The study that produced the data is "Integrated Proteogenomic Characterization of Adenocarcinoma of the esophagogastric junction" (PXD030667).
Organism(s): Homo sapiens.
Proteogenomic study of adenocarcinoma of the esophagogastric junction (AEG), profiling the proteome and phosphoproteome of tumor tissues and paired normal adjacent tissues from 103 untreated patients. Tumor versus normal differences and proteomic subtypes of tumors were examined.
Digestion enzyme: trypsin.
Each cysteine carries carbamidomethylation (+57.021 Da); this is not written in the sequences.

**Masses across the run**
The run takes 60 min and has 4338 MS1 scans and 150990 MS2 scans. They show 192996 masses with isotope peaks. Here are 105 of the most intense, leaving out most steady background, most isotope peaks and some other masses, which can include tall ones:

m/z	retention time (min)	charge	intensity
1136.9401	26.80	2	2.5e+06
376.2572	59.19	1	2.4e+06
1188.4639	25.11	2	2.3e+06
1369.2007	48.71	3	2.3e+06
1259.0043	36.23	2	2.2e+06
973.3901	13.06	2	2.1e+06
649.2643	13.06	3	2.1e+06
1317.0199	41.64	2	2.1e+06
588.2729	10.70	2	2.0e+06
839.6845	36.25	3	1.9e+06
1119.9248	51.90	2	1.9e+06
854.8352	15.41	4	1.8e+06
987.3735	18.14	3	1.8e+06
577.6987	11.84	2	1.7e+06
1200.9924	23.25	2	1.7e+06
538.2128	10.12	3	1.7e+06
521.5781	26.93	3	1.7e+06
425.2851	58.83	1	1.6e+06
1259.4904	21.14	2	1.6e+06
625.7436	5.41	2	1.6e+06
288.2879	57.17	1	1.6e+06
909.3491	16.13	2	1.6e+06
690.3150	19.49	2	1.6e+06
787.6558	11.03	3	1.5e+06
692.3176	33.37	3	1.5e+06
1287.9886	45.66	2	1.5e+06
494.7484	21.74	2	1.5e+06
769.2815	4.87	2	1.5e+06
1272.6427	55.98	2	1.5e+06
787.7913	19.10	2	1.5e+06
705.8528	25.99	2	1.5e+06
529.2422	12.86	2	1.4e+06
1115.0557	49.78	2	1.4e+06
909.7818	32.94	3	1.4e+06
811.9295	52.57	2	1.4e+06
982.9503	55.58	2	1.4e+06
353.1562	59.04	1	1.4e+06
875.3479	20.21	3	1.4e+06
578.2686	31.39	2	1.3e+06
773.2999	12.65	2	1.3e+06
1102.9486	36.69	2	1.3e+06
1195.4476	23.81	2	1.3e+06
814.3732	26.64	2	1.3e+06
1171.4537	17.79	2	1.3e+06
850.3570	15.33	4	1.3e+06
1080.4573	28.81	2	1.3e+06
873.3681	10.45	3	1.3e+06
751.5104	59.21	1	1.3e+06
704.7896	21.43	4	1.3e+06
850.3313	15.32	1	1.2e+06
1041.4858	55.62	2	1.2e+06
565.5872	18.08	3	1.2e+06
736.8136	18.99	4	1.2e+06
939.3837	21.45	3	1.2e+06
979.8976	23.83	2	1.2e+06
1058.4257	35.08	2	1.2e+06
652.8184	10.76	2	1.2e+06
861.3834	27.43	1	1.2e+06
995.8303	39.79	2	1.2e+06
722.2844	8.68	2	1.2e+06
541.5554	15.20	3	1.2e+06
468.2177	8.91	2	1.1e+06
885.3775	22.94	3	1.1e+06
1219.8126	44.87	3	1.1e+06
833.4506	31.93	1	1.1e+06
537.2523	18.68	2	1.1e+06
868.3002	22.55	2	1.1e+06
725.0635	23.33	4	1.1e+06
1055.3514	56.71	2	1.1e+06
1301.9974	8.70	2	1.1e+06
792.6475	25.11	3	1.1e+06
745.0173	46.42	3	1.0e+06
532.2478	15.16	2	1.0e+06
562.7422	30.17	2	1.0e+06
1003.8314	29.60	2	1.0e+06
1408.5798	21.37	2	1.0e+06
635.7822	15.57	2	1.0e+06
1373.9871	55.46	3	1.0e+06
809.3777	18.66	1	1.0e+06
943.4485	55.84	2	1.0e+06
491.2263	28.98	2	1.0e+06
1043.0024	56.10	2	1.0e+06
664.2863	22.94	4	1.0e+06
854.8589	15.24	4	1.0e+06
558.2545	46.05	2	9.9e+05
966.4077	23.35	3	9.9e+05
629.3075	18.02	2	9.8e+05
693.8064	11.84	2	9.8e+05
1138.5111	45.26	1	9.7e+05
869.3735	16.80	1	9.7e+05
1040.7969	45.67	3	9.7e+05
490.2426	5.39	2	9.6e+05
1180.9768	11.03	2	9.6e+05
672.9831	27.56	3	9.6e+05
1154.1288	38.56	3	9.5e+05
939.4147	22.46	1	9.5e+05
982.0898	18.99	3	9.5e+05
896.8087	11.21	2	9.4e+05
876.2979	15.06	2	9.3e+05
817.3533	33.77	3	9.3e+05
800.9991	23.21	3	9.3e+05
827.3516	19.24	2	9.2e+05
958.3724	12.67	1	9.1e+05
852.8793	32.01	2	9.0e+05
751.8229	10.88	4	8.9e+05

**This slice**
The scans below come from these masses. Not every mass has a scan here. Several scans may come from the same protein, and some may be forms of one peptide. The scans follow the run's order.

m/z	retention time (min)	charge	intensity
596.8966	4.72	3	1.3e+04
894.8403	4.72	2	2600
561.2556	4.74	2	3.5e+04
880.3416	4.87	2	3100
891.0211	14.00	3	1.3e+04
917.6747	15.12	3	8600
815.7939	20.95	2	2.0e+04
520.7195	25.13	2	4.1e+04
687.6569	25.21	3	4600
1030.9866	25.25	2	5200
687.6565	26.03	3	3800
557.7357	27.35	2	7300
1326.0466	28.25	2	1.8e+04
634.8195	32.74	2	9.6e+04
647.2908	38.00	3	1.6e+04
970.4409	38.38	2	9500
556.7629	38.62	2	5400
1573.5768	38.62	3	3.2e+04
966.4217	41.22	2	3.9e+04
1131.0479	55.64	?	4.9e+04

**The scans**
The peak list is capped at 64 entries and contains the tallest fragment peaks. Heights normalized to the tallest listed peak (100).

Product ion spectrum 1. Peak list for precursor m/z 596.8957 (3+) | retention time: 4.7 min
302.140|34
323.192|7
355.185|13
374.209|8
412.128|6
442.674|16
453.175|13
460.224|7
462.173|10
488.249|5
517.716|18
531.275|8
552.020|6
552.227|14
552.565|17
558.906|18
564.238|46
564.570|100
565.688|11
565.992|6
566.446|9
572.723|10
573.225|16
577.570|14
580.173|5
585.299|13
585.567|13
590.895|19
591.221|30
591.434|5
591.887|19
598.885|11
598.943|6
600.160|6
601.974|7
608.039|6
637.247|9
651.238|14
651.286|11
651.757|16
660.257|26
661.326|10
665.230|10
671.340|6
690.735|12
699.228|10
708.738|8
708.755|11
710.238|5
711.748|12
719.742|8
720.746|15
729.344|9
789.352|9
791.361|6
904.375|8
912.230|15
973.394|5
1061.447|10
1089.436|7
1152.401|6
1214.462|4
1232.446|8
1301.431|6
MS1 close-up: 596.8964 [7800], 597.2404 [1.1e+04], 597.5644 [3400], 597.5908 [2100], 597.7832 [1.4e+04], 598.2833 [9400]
Fragment ions: 531.275 = y5, 789.352 = y7 +EE, 904.375 = y8 +D, 1301.431 = y11 +DDS[Phospho], 719.742 = y12^2 +H, 488.249 = b4, 302.140 = b5^2 +D, 665.230 = b11^2, 708.738 = b12^2 +S, 973.394 = y9-H3PO4, 323.192 = a3, 564.238 = p-H3PO4^3, 590.895 = p-H2O^3, 591.221 = p-NH3^3
Top hit: RGHHDDS[Phospho]DEEASPEK - 0.95

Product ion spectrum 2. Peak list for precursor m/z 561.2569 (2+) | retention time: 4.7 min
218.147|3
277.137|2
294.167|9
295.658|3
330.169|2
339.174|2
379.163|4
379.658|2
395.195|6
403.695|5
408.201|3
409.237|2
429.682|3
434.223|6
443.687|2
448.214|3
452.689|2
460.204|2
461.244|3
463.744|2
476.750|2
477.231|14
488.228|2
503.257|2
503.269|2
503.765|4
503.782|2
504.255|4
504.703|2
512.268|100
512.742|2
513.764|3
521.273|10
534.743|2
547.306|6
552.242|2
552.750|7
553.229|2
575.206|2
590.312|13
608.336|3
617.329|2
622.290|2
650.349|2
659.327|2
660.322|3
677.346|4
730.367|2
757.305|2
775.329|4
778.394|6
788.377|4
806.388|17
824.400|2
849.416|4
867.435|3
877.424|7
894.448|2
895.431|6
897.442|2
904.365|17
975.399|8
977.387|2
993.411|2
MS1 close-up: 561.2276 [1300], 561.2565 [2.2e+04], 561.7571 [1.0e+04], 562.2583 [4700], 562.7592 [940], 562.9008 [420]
Fragment ions: 218.147 = y2 +AK, 434.223 = y4 +SE, 547.306 = y5 +I, 294.167 = b2 +RH, 575.206 = b4 +NS[Phospho], 775.329 = b6 +IS, 904.365 = b7 +E, 452.689 = b7^2, 975.399 = b8 +A, 730.367 = y7-H3PO4, 867.435 = y8-H3PO4, 277.137 = b2-NH3, 477.231 = b4-H3PO4, 590.312 = b5-H3PO4, 295.658 = b5-H3PO4^2, 677.346 = b6-H3PO4, 757.305 = b6-H2O, 339.174 = b6-H3PO4^2, 379.163 = b6-H2O^2, 806.388 = b7-H3PO4, 403.695 = b7-H3PO4^2, 877.424 = b8-H3PO4, 512.268 = p-H3PO4^2, 552.750 = p-NH3^2
Top hit: RHNS[Phospho]ISEAK - 0.99

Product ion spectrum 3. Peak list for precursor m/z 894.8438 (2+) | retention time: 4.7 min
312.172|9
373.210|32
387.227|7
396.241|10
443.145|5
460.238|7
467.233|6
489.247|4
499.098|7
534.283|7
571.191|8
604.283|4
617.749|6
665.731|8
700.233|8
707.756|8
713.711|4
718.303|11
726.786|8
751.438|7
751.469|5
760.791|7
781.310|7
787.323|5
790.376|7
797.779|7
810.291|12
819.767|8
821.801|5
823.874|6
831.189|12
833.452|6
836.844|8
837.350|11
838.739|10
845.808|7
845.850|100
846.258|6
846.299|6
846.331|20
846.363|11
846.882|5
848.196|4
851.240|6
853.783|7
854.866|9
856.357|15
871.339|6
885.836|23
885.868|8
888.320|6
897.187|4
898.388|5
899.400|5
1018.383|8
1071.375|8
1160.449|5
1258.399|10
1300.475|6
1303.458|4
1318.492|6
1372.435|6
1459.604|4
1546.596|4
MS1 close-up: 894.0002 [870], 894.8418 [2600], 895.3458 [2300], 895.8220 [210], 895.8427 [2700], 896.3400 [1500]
Fragment ions: 373.210 = y3 +PEK, 460.238 = y4 +S, 1071.375 = y9, 718.303 = b6, 443.145 = b7^2 +S[Phospho], 1258.399 = b10 +DEE, 821.801 = b14^2, 787.323 = b7-H3PO4, 1160.449 = b10-H3PO4, 1318.492 = b12-H3PO4, 700.233 = b12-NH3^2, 845.850 = p-H3PO4^2, 885.836 = p-H2O^2
Top hit: RGHHDDS[Phospho]DEEASPEK - 0.85

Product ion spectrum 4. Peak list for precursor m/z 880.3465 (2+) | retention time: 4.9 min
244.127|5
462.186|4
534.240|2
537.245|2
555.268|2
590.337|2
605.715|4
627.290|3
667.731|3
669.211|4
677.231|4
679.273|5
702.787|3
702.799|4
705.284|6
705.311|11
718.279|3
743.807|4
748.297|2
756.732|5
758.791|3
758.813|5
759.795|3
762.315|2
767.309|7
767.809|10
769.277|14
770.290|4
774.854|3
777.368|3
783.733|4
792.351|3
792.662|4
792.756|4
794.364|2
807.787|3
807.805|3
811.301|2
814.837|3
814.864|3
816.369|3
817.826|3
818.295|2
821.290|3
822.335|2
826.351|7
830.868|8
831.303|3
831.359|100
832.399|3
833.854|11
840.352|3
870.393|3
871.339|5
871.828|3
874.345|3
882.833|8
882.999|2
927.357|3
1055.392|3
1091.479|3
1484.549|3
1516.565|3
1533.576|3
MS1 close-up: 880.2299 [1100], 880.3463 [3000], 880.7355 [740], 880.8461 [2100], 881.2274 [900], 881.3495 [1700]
Fragment ions: 534.240 = y4, 705.311 = y6 +GN, 1091.479 = y9 +EKE, 1516.565 = y12 +S[Phospho]EE, 758.791 = y12^2, 244.127 = b2 +KD, 669.211 = b5 +S[Phospho]EE, 1055.392 = b8 +EKE, 1484.549 = b12, 537.245 = y9-H2O^2, 767.309 = y13-H3PO4^2, 807.787 = y13-NH3^2, 831.359 = p-H3PO4^2, 871.339 = p-H2O^2, 871.828 = p-NH3^2, 767.809 = y13-H3PO4^2 M+1
Top hit: KDS[Phospho]EEEKEGNEEEK - 0.90

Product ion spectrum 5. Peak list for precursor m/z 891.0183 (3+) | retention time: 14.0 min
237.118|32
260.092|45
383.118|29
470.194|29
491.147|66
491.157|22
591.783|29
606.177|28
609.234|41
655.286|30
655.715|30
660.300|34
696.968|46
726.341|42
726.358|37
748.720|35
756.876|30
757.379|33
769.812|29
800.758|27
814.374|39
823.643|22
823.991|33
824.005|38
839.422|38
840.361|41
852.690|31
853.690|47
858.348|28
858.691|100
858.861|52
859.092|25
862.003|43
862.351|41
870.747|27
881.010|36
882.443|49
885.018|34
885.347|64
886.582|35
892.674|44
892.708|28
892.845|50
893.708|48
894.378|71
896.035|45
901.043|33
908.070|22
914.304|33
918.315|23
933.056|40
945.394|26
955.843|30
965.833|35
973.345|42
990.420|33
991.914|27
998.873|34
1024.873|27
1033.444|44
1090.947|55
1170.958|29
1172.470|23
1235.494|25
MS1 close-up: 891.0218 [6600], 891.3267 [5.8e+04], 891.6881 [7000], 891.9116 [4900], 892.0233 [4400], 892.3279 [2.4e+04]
Fragment ions: 726.358 = y6, 839.422 = y7 +I, 756.876 = y13^2, 814.374 = y14^2 +D, 1033.444 = y18^2, 1090.947 = y19^2 +D, 1170.958 = y20^2 +C, 862.003 = y23^3 +DGA, 260.092 = b3 +SDG, 491.157 = b5 +AC, 606.177 = b6 +D, 973.345 = b18^2, 800.758 = b15-NH3^2, 858.348 = p-H3PO4^3, 885.018 = p-H2O^3, 885.347 = p-NH3^3, 757.379 = y13^2 M+1
Top hit: SDGACDS[Phospho]PSSDKENSSQIAQDHQK - 0.30 or SDGACDSPS[Phospho]SDKENSSQIAQDHQK - 0.25 or SDGACDSPSS[Phospho]DKENSSQIAQDHQK - 0.10 or SDGACDSPSSDKENS[Phospho]SQIAQDHQK - 0.10

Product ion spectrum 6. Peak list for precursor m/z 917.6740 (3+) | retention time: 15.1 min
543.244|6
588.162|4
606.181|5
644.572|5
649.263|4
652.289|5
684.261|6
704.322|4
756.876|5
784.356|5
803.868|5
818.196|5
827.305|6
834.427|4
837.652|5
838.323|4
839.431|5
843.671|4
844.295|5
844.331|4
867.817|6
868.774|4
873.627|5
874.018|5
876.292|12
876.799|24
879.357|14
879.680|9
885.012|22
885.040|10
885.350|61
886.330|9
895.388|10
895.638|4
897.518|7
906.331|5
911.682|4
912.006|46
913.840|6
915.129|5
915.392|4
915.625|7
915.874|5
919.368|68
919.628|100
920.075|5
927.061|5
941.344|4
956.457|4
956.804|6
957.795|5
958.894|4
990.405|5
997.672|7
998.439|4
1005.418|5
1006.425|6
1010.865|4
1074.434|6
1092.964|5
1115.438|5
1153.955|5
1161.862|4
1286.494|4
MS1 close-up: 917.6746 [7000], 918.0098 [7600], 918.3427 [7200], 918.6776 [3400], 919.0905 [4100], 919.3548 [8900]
Fragment ions: 839.431 = y7, 756.876 = y13^2, 606.181 = b6, 956.804 = b17^2, 588.162 = b6-H2O, 885.012 = p-H3PO4^3, 911.682 = p-H2O^3, 912.006 = p-NH3^3, 885.350 = p-H3PO4^3 M+1
Top hit: SDGACDS[Phospho]PS[Phospho]SDKENSSQIAQDHQK - 0.15 or S[Phospho]DGACDS[Phospho]PSSDKENSSQIAQDHQK - 0.10 or SDGACDS[Phospho]PSS[Phospho]DKENSSQIAQDHQK - 0.10

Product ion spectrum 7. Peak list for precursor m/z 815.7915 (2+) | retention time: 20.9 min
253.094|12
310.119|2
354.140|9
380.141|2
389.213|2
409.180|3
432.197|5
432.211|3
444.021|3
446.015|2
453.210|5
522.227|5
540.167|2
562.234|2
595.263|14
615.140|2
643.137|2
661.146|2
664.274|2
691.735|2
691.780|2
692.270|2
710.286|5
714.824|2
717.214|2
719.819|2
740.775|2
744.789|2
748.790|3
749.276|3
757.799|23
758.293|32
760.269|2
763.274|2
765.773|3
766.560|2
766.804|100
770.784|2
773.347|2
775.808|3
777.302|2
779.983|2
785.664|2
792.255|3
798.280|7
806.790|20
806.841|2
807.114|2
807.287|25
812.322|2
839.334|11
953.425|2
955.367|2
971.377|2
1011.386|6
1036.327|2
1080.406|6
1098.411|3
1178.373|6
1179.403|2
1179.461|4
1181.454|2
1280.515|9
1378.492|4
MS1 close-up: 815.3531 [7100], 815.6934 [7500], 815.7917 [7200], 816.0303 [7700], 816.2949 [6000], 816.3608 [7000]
Fragment ions: 432.197 = y3 +CPR, 595.263 = y4 +Y, 710.286 = y5 +D, 839.334 = y6 +E, 1011.386 = y8 +GD, 1178.373 = y9 +S[Phospho], 1378.492 = y11 +TV, 758.293 = y12^2 +H, 253.094 = b2 +DH, 354.140 = b3 +T, 453.210 = b4 +V, 792.255 = b7 +S[Phospho]GD, 1036.327 = b9 +ED, 692.270 = y5-H2O, 1080.406 = y9-H3PO4, 1179.461 = y10-H3PO4, 1280.515 = y11-H3PO4, 749.276 = y12-H2O^2, 522.227 = b5-H3PO4, 766.804 = p-H3PO4^2, 806.790 = p-H2O^2, 807.287 = p-NH3^2
Top hit: DHTVS[Phospho]GDEDYCPR - 0.99

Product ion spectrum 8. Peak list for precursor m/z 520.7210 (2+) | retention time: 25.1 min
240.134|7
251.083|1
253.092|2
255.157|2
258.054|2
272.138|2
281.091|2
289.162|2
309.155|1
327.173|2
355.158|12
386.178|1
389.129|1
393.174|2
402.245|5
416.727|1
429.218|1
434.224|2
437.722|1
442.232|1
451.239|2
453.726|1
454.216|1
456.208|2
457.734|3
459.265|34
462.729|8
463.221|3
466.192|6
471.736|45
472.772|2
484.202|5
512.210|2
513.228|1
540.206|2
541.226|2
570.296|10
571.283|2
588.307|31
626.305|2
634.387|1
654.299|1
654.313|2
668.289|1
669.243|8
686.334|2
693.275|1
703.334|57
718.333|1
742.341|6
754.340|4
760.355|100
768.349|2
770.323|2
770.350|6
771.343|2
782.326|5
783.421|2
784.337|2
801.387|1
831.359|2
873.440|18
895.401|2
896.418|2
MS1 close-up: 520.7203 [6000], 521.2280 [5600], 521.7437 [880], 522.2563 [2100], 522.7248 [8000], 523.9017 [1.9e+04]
Fragment ions: 289.162 = y2 +NR, 402.245 = y3 +L, 459.265 = y4 +G, 588.307 = y5 +E, 703.334 = y6 +D, 760.355 = y7 +G, 873.440 = y8 +L, 281.091 = b2 +S[Phospho]L, 570.296 = y5-H2O, 571.283 = y5-NH3, 742.341 = y7-H2O, 240.134 = b3-H3PO4, 355.158 = b4-H3PO4, 484.202 = b5-H3PO4, 541.226 = b6-H3PO4, 654.313 = b7-H3PO4, 768.349 = b8-H3PO4, 253.092 = a2, 471.736 = p-H3PO4^2, 512.210 = p-NH3^2
Top hit: S[Phospho]LGDEGLNR - 0.99

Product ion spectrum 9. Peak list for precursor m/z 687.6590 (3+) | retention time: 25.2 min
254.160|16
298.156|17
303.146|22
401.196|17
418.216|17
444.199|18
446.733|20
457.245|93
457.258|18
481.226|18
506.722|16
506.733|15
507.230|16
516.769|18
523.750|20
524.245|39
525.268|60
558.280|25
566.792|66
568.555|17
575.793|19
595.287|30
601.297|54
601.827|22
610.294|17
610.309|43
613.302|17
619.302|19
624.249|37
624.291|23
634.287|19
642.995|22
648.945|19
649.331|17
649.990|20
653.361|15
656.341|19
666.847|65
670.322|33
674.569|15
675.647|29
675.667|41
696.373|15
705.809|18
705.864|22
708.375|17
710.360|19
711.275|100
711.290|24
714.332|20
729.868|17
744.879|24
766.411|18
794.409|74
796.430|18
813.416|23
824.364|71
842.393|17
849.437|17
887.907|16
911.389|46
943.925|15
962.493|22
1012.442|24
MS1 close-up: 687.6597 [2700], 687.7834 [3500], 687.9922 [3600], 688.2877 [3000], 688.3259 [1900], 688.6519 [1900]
Fragment ions: 457.258 = y4, 624.249 = y5 +S[Phospho], 711.275 = y6 +S, 824.364 = y7 +L, 911.389 = y8 +S, 1012.442 = y9 +T, 506.722 = y9^2, 634.287 = y12^2 +PAS, 254.160 = b2 +RP, 794.409 = b8, 962.493 = b10 +PA, 525.268 = b11^2 +S, 575.793 = b12^2 +T, 619.302 = b13^2 +S, 943.925 = b19^2, 613.302 = y6-H3PO4, 813.416 = y8-H3PO4, 729.868 = y15-H3PO4^2, 566.792 = b12-H2O^2, 610.309 = b13-H2O^2, 666.847 = b14-H2O^2, 710.360 = b15-H2O^2, 842.393 = b17-H2O^2, 766.411 = a8
Top hit: RPPGPTTSPASTSLSS[Phospho]PGQR - 0.95

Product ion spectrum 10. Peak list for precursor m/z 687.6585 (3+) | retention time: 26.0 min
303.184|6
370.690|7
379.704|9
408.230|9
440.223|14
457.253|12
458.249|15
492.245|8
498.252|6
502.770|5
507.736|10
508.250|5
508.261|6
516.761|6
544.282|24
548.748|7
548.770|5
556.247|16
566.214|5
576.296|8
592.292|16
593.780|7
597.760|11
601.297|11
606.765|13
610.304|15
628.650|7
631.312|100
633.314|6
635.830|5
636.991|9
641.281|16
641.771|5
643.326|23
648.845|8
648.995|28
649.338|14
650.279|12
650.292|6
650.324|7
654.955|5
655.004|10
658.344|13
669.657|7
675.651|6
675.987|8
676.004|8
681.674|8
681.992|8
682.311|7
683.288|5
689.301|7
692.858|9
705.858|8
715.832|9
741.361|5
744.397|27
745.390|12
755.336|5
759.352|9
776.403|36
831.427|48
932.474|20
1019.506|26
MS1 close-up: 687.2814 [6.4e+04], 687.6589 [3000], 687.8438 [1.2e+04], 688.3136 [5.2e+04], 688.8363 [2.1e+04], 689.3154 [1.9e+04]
Fragment ions: 457.253 = y4, 544.282 = y5 +S, 631.312 = y6 +S, 744.397 = y7 +L, 831.427 = y8 +S, 932.474 = y9 +T, 1019.506 = y10 +S, 408.230 = b4, 715.832 = b14^2, 759.352 = b15^2 +S, 440.223 = y4-NH3, 776.403 = b8-H3PO4, 556.247 = b11-H2O^2, 606.765 = b12-H2O^2, 610.304 = b13-H3PO4^2, 650.292 = b13-H2O^2, 655.004 = p-H3PO4^3, 681.992 = p-NH3^3
Top hit: RPPGPTTS[Phospho]PASTSLSSPGQR - 0.70 or RPPGPTT[Phospho]SPASTSLSSPGQR - 0.10 or RPPGPT[Phospho]TSPASTSLSSPGQR - 0.05

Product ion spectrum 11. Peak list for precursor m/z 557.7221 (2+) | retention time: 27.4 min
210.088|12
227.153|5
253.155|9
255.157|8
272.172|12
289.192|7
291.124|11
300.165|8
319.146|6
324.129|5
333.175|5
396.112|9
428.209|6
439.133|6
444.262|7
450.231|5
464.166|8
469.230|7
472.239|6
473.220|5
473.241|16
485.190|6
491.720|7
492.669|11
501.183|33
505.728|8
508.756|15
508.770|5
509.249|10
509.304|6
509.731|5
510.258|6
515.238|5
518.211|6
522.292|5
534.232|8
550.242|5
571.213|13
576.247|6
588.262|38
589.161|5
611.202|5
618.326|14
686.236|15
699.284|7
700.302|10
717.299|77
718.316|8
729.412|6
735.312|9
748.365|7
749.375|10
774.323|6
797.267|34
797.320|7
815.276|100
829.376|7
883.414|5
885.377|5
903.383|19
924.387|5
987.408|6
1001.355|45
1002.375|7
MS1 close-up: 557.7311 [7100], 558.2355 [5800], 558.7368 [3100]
Fragment ions: 333.175 = y3 +GEK, 571.213 = y5 +S[Phospho]A, 686.236 = y6 +D, 815.276 = y7 +E, 1001.355 = y8 +W, 501.183 = y8^2, 300.165 = b2 +LW, 588.262 = y6-H3PO4, 717.299 = y7-H3PO4, 797.267 = y7-H2O, 903.383 = y8-H3PO4, 492.669 = y8-NH3^2, 272.172 = a2
Top hit: LWEDS[Phospho]AGEK - 0.99

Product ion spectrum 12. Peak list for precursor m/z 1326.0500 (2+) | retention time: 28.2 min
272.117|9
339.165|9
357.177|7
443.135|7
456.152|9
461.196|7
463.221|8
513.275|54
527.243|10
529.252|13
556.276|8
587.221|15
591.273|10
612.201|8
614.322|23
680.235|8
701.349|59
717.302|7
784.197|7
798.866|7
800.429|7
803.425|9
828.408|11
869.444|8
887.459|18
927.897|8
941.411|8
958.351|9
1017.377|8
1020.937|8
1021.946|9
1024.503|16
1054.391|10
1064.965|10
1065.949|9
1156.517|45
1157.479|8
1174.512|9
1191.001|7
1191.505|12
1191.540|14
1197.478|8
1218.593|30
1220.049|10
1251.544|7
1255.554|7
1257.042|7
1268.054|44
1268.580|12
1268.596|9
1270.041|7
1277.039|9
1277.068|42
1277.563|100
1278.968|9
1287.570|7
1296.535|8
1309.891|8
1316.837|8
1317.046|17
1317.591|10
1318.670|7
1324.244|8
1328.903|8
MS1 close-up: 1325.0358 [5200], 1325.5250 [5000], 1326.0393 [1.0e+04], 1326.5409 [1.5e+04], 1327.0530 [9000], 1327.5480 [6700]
Fragment ions: 513.275 = y5, 614.322 = y6 +T, 701.349 = y7 +S, 800.429 = y8 +V, 887.459 = y9 +S, 1024.503 = y10 +H, 1218.593 = y12 +GH, 927.897 = y18^2, 1020.937 = y20^2 +SV, 1156.517 = y23^2 +PSS, 869.444 = y9-H2O, 1191.001 = y24-H3PO4^2, 339.165 = b4-H3PO4, 680.235 = b7-H2O, 1277.068 = p-H3PO4^2, 1317.046 = p-H2O^2, 1191.505 = y24-H3PO4^2 M+1, 1277.563 = p-H3PO4^2 M+1
Top hit: ATS[Phospho]PSSSVSGDFDDGHHSVSTPGPSR - 0.65 or ATSPS[Phospho]SSVSGDFDDGHHSVSTPGPSR - 0.10 or ATSPSS[Phospho]SVSGDFDDGHHSVSTPGPSR - 0.05

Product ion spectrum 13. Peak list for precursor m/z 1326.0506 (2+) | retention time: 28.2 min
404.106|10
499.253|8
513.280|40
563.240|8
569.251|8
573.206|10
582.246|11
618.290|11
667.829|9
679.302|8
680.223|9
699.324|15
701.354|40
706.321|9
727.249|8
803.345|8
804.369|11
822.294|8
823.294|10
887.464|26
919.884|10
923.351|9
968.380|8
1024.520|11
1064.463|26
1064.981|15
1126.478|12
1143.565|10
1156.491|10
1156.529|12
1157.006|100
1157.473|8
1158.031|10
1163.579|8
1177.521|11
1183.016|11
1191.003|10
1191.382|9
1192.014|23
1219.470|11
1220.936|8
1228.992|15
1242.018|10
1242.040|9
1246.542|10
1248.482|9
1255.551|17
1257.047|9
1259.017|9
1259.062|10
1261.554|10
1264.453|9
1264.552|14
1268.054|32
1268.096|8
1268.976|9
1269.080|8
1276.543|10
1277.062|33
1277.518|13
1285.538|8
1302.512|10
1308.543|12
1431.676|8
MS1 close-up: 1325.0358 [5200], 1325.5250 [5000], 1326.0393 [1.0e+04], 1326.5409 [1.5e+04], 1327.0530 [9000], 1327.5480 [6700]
Fragment ions: 513.280 = y5, 701.354 = y7 +ST, 887.464 = y9 +SV, 1024.520 = y10 +H, 1064.463 = y21^2, 1156.529 = y23^2 +PS, 1143.565 = y11-H2O, 1191.003 = y24-H3PO4^2, 680.223 = b7-H2O, 699.324 = b8-H3PO4, 923.351 = b10-H2O, 1277.062 = p-H3PO4^2
Top hit: ATS[Phospho]PSSSVSGDFDDGHHSVSTPGPSR - 0.60 or ATSPS[Phospho]SSVSGDFDDGHHSVSTPGPSR - 0.15 or AT[Phospho]SPSSSVSGDFDDGHHSVSTPGPSR - 0.10

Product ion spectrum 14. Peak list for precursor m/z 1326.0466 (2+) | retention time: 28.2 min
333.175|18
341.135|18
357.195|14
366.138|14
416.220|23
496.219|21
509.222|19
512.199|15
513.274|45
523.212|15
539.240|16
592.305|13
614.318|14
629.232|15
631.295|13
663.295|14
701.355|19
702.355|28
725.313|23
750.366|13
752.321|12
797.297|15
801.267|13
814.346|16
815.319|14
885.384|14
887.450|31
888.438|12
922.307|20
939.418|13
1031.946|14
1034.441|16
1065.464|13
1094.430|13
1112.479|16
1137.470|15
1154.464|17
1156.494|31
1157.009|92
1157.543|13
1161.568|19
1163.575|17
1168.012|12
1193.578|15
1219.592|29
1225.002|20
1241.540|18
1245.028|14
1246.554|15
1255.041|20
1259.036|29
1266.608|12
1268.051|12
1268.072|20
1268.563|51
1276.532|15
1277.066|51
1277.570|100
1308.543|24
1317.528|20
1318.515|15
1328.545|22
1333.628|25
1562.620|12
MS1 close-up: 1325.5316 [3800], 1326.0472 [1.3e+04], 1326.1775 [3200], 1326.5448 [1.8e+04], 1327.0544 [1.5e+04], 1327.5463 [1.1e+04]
Fragment ions: 416.220 = y4, 513.274 = y5 +P, 614.318 = y6 +T, 701.355 = y7 +S, 887.450 = y9 +SV, 1161.568 = y11 +HH, 1333.628 = y13 +DG, 1156.494 = y23^2, 797.297 = b8, 1241.540 = y25-H3PO4^2, 1277.066 = p-H3PO4^2, 1317.528 = p-NH3^2, 1277.570 = p-H3PO4^2 M+1
Top hit: ATS[Phospho]PSSSVSGDFDDGHHSVSTPGPSR - 0.65 or AT[Phospho]SPSSSVSGDFDDGHHSVSTPGPSR - 0.10 or ATSPS[Phospho]SSVSGDFDDGHHSVSTPGPSR - 0.05

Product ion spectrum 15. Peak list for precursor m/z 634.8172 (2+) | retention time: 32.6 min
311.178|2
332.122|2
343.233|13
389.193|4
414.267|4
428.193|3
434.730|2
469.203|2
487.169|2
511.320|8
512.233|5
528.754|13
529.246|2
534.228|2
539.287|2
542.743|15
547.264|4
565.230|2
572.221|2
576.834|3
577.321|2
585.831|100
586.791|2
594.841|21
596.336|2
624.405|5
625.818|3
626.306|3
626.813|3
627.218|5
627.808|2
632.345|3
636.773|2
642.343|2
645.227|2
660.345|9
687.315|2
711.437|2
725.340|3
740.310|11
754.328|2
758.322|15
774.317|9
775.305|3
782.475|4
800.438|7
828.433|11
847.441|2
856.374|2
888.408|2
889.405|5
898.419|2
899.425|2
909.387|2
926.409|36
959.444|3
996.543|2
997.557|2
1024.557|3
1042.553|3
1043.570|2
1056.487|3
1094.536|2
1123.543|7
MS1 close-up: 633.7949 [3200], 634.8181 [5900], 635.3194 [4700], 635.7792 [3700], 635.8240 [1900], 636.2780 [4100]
Fragment ions: 343.233 = y3 +PVK, 414.267 = y4 +A, 511.320 = y5 +P, 624.405 = y6 +L, 711.437 = y7 +S, 782.475 = y8 +A, 487.169 = b3 +RYS[Phospho], 645.227 = b5 +AS, 758.322 = b6 +L, 428.193 = b7^2 +P, 926.409 = b8 +A, 512.233 = b9^2 +P, 1094.536 = y10-H2O, 389.193 = b3-H3PO4, 547.264 = b5-H3PO4, 627.218 = b5-H2O, 660.345 = b6-H3PO4, 740.310 = b6-H2O, 828.433 = b8-H3PO4, 909.387 = b8-NH3, 1024.557 = b10-H3PO4, 898.419 = a8, 585.831 = p-H3PO4^2, 625.818 = p-H2O^2, 626.306 = p-NH3^2, 626.813 = p-NH3^2 M+1
Top hit: RYS[Phospho]ASLPAPVK - 0.99

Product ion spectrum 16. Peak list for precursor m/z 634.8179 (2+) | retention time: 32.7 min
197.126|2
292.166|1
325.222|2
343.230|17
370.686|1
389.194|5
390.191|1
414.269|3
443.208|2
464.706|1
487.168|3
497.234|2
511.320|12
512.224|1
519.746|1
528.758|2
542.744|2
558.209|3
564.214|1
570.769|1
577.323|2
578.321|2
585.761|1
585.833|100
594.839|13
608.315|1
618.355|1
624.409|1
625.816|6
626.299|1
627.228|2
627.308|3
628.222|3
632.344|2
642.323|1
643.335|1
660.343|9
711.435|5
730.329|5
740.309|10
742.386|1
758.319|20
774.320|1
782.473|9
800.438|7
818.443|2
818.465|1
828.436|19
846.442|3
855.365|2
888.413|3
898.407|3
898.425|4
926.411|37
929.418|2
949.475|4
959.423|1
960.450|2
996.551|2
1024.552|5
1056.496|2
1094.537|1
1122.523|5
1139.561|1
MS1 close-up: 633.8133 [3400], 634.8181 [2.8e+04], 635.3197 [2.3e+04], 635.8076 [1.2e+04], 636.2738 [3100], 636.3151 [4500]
Same precursor as scan 15 and at about the same time. Shared peaks include that scan's b6, b8, y3, y4, y5, y6, y7 and y8.
Fragment ions: 343.230 = y3 +PVK, 414.269 = y4 +A, 511.320 = y5 +P, 624.409 = y6 +L, 711.435 = y7 +S, 782.473 = y8 +A, 949.475 = y9 +S[Phospho], 487.168 = b3 +RYS[Phospho], 558.209 = b4 +A, 758.319 = b6 +SL, 855.365 = b7 +P, 926.411 = b8 +A, 1122.523 = b10 +PV, 325.222 = y3-H2O, 1094.537 = y10-H2O, 389.194 = b3-H3PO4, 627.228 = b5-H2O, 628.222 = b5-NH3, 660.343 = b6-H3PO4, 740.309 = b6-H2O, 828.436 = b8-H3PO4, 1024.552 = b10-H3PO4, 730.329 = a6, 585.833 = p-H3PO4^2, 625.816 = p-H2O^2, 626.299 = p-NH3^2, 197.126 = int. PV
Top hit: RYS[Phospho]ASLPAPVK - 0.99

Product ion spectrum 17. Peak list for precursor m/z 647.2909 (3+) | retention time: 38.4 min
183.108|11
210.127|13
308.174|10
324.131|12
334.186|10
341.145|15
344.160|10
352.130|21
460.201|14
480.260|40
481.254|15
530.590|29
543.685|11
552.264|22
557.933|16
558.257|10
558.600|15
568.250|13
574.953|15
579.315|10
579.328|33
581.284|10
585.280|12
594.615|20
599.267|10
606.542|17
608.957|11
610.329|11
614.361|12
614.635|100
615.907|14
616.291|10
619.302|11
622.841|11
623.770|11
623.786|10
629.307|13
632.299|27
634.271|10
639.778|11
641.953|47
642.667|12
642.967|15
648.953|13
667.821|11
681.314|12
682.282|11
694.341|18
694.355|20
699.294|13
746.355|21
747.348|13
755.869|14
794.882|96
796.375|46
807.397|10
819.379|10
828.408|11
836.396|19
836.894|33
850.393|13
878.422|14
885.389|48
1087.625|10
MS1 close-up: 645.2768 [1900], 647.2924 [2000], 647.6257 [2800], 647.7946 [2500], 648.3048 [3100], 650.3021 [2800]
Fragment ions: 480.260 = y4, 579.328 = y5 +V, 694.355 = y6 +D, 746.355 = y13^2, 794.882 = y14^2 +P, 885.389 = y15^2 +T[Phospho], 352.130 = b3 +AVT[Phospho], 623.770 = b11^2, 639.778 = y11-NH3^2, 836.396 = y15-H3PO4^2, 632.299 = b12-H3PO4^2, 324.131 = a3, 614.635 = p-H3PO4^3, 836.894 = y15-H3PO4^2 M+1
Top hit: AVT[Phospho]PPVKDDNEDVFSAR - 0.90

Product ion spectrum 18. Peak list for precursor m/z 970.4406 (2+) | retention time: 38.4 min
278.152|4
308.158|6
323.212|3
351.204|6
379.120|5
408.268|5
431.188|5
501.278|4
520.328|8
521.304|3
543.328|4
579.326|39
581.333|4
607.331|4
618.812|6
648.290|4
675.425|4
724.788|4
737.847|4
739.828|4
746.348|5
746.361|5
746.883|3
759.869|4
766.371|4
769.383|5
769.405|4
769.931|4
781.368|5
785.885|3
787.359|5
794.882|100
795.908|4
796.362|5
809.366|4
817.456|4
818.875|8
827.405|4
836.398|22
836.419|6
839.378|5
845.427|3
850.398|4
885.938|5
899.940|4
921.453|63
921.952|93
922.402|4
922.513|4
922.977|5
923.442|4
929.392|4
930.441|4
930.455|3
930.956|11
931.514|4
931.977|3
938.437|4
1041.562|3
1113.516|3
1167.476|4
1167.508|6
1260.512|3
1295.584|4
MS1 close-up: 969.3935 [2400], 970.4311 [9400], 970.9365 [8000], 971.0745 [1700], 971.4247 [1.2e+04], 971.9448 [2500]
The same neutral mass as scan 17, in a different charge state and at about the same time. The peaks in common include that scan's y5, y13^2 and y14^2.
Fragment ions: 579.326 = y5, 1167.476 = y10, 1295.584 = y11 +K, 648.290 = y11^2, 746.361 = y13^2 +PV, 794.882 = y14^2 +P, 737.847 = y13-NH3^2, 785.885 = y14-H2O^2, 836.398 = y15-H3PO4^2, 885.938 = y16-H3PO4^2, 351.204 = b4-H3PO4, 675.425 = b7-H3PO4, 921.453 = p-H3PO4^2, 921.952 = p-H3PO4^2 M+1
Top hit: AVT[Phospho]PPVKDDNEDVFSAR - 0.90

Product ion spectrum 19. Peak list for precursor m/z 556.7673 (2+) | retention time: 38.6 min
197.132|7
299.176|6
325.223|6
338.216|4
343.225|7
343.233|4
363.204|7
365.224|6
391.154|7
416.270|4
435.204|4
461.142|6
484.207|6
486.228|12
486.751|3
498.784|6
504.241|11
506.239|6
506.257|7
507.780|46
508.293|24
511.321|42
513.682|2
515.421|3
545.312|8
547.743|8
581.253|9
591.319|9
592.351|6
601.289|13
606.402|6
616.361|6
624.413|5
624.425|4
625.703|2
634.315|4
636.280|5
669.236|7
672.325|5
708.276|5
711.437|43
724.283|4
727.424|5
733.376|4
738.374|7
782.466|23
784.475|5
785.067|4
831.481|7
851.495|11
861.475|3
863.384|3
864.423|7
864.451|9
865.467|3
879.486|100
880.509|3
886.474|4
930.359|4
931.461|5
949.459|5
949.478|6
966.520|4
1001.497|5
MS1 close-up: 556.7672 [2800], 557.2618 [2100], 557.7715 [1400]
Against scan 15, this peptide measures about 156.10 Da lighter. Recurring here: scan 15's y3, y5, y6, y7 and y8.
Fragment ions: 343.233 = y3 +PVK, 511.321 = y5 +PA, 624.413 = y6 +L, 711.437 = y7 +S, 782.466 = y8 +A, 949.478 = y9 +S[Phospho], 325.223 = y3-H2O, 851.495 = y9-H3PO4, 931.461 = y9-H2O, 391.154 = b4-H3PO4, 504.241 = b5-H3PO4, 601.289 = b6-H3PO4, 672.325 = b7-H3PO4, 507.780 = p-H3PO4^2
Top hit: YS[Phospho]ASLPAPVK - 0.99

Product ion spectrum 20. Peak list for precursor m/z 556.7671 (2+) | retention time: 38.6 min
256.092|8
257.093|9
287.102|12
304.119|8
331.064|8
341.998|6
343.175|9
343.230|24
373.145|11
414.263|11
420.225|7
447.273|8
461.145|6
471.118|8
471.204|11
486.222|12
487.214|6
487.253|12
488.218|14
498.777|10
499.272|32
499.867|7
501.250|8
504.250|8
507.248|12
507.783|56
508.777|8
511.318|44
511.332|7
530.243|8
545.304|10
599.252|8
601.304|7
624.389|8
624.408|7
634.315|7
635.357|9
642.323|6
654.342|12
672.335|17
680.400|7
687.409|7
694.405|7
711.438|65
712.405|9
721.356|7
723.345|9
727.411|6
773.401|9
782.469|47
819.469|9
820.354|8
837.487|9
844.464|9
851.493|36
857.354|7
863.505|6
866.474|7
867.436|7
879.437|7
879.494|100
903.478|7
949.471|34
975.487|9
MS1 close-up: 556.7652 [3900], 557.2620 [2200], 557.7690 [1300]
The same precursor as scan 19 and at about the same time. Recurring here: that scan's y3, y5, y6, y7, y8 and y9.
Fragment ions: 343.230 = y3 +PVK, 414.263 = y4 +A, 511.318 = y5 +P, 624.408 = y6 +L, 711.438 = y7 +S, 782.469 = y8 +A, 949.471 = y9 +S[Phospho], 331.064 = b2 +YS[Phospho], 694.405 = y7-NH3, 851.493 = y9-H3PO4, 471.118 = b4-H2O, 504.250 = b5-H3PO4, 601.304 = b6-H3PO4, 672.335 = b7-H3PO4, 507.783 = p-H3PO4^2
Top hit: YS[Phospho]ASLPAPVK - 0.99

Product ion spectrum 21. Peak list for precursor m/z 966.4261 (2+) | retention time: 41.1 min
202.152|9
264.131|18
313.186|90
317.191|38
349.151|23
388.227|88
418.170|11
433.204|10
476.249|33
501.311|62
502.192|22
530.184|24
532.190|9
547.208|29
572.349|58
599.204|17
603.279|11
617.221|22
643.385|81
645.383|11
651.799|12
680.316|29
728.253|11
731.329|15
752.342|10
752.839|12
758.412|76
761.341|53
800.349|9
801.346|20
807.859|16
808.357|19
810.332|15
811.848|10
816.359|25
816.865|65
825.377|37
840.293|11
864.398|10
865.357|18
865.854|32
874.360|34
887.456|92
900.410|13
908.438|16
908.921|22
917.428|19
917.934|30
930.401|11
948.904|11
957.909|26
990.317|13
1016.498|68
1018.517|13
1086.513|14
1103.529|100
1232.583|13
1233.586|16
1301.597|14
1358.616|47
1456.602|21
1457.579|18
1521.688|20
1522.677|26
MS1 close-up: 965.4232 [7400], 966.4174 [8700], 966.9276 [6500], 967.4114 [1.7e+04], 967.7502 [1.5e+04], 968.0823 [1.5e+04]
Fragment ions: 317.191 = y3 +AAR, 388.227 = y4 +A, 501.311 = y5 +L, 572.349 = y6 +A, 643.385 = y7 +A, 758.412 = y8 +D, 887.456 = y9 +E, 1016.498 = y10 +E, 1103.529 = y11 +S, 1232.583 = y12 +E, 1456.602 = y14 +GS[Phospho], 810.332 = y15^2 +Y, 874.360 = y16^2 +Q, 313.186 = b3 +ALQ, 476.249 = b4 +Y, 1301.597 = y13-H3PO4, 1358.616 = y14-H3PO4, 1521.688 = y15-H3PO4, 761.341 = y15-H3PO4^2, 825.377 = y16-H3PO4^2, 865.357 = y16-H2O^2, 865.854 = y16-NH3^2, 731.329 = b7-H3PO4, 917.428 = p-H3PO4^2, 957.909 = p-NH3^2, 349.151 = int. QYG, 917.934 = p-H3PO4^2 M+1, 1233.586 = y12 M+1
Top hit: ALQYGS[Phospho]ESEEDAALAAAR - 0.99

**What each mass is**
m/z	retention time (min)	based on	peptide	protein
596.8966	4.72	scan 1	RGHHDDS[Phospho]DEEASPEK	CEP350
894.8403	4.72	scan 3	RGHHDDS[Phospho]DEEASPEK	CEP350
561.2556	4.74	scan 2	RHNS[Phospho]ISEAK	PLCB3
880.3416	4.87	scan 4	KDS[Phospho]EEEKEGNEEEK	TUT4
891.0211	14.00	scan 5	SDGACDS[Phospho]PSSDKENSSQIAQDHQK (only a guess)	BAZ1B, if the peptide is right
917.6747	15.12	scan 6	SDGACDS[Phospho]PS[Phospho]SDKENSSQIAQDHQK (only a guess)	BAZ1B, if the peptide is right
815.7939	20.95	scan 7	DHTVS[Phospho]GDEDYCPR	BAZ1B
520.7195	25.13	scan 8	S[Phospho]LGDEGLNR	PLCB3
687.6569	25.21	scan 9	RPPGPTTSPASTSLSS[Phospho]PGQR	PLCB3
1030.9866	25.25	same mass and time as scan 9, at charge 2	RPPGPTTSPASTSLSS[Phospho]PGQR	PLCB3
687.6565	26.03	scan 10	RPPGPTTS[Phospho]PASTSLSSPGQR (site uncertain)	PLCB3
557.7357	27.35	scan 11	LWEDS[Phospho]AGEK	PBRM1
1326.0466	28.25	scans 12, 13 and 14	ATS[Phospho]PSSSVSGDFDDGHHSVSTPGPSR (uncertain)	PBRM1, if the peptide is right
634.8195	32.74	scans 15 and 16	RYS[Phospho]ASLPAPVK	TTC39B
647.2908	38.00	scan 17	AVT[Phospho]PPVKDDNEDVFSAR	CEP350
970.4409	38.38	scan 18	AVT[Phospho]PPVKDDNEDVFSAR	CEP350
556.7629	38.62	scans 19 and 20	YS[Phospho]ASLPAPVK	TTC39B
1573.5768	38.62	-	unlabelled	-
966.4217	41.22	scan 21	ALQYGS[Phospho]ESEEDAALAAAR	PBRM1
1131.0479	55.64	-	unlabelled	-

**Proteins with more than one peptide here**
- Scans 1, 3, 17 and 18: 2 peptides of Centrosome-associated protein 350 (CEP350, Q5VT06). These scans cover residues 876-892 and 1642-1656 of its 3117 residues.
- Scans 2, 8, 9 and 10: 3 peptides of 1-phosphatidylinositol 4,5-bisphosphate phosphodiesterase beta-3 (PLCB3, Q01970). These scans cover residues 537-545, 919-938 and 1102-1110 of its 1234 residues.
- Scans 11, 13 and 21: 3 peptides of Protein polybromo-1 (PBRM1, Q86U86). These scans cover residues 8-33, 348-365 and 983-991 of its 1689 residues. Scans 12 and 14 may belong here too.
- Scans 15, 16, 19 and 20: 2 peptides of Tetratricopeptide repeat protein 39B (TTC39B, Q5VTQ0). These scans cover residues 522-532 of its 682 residues.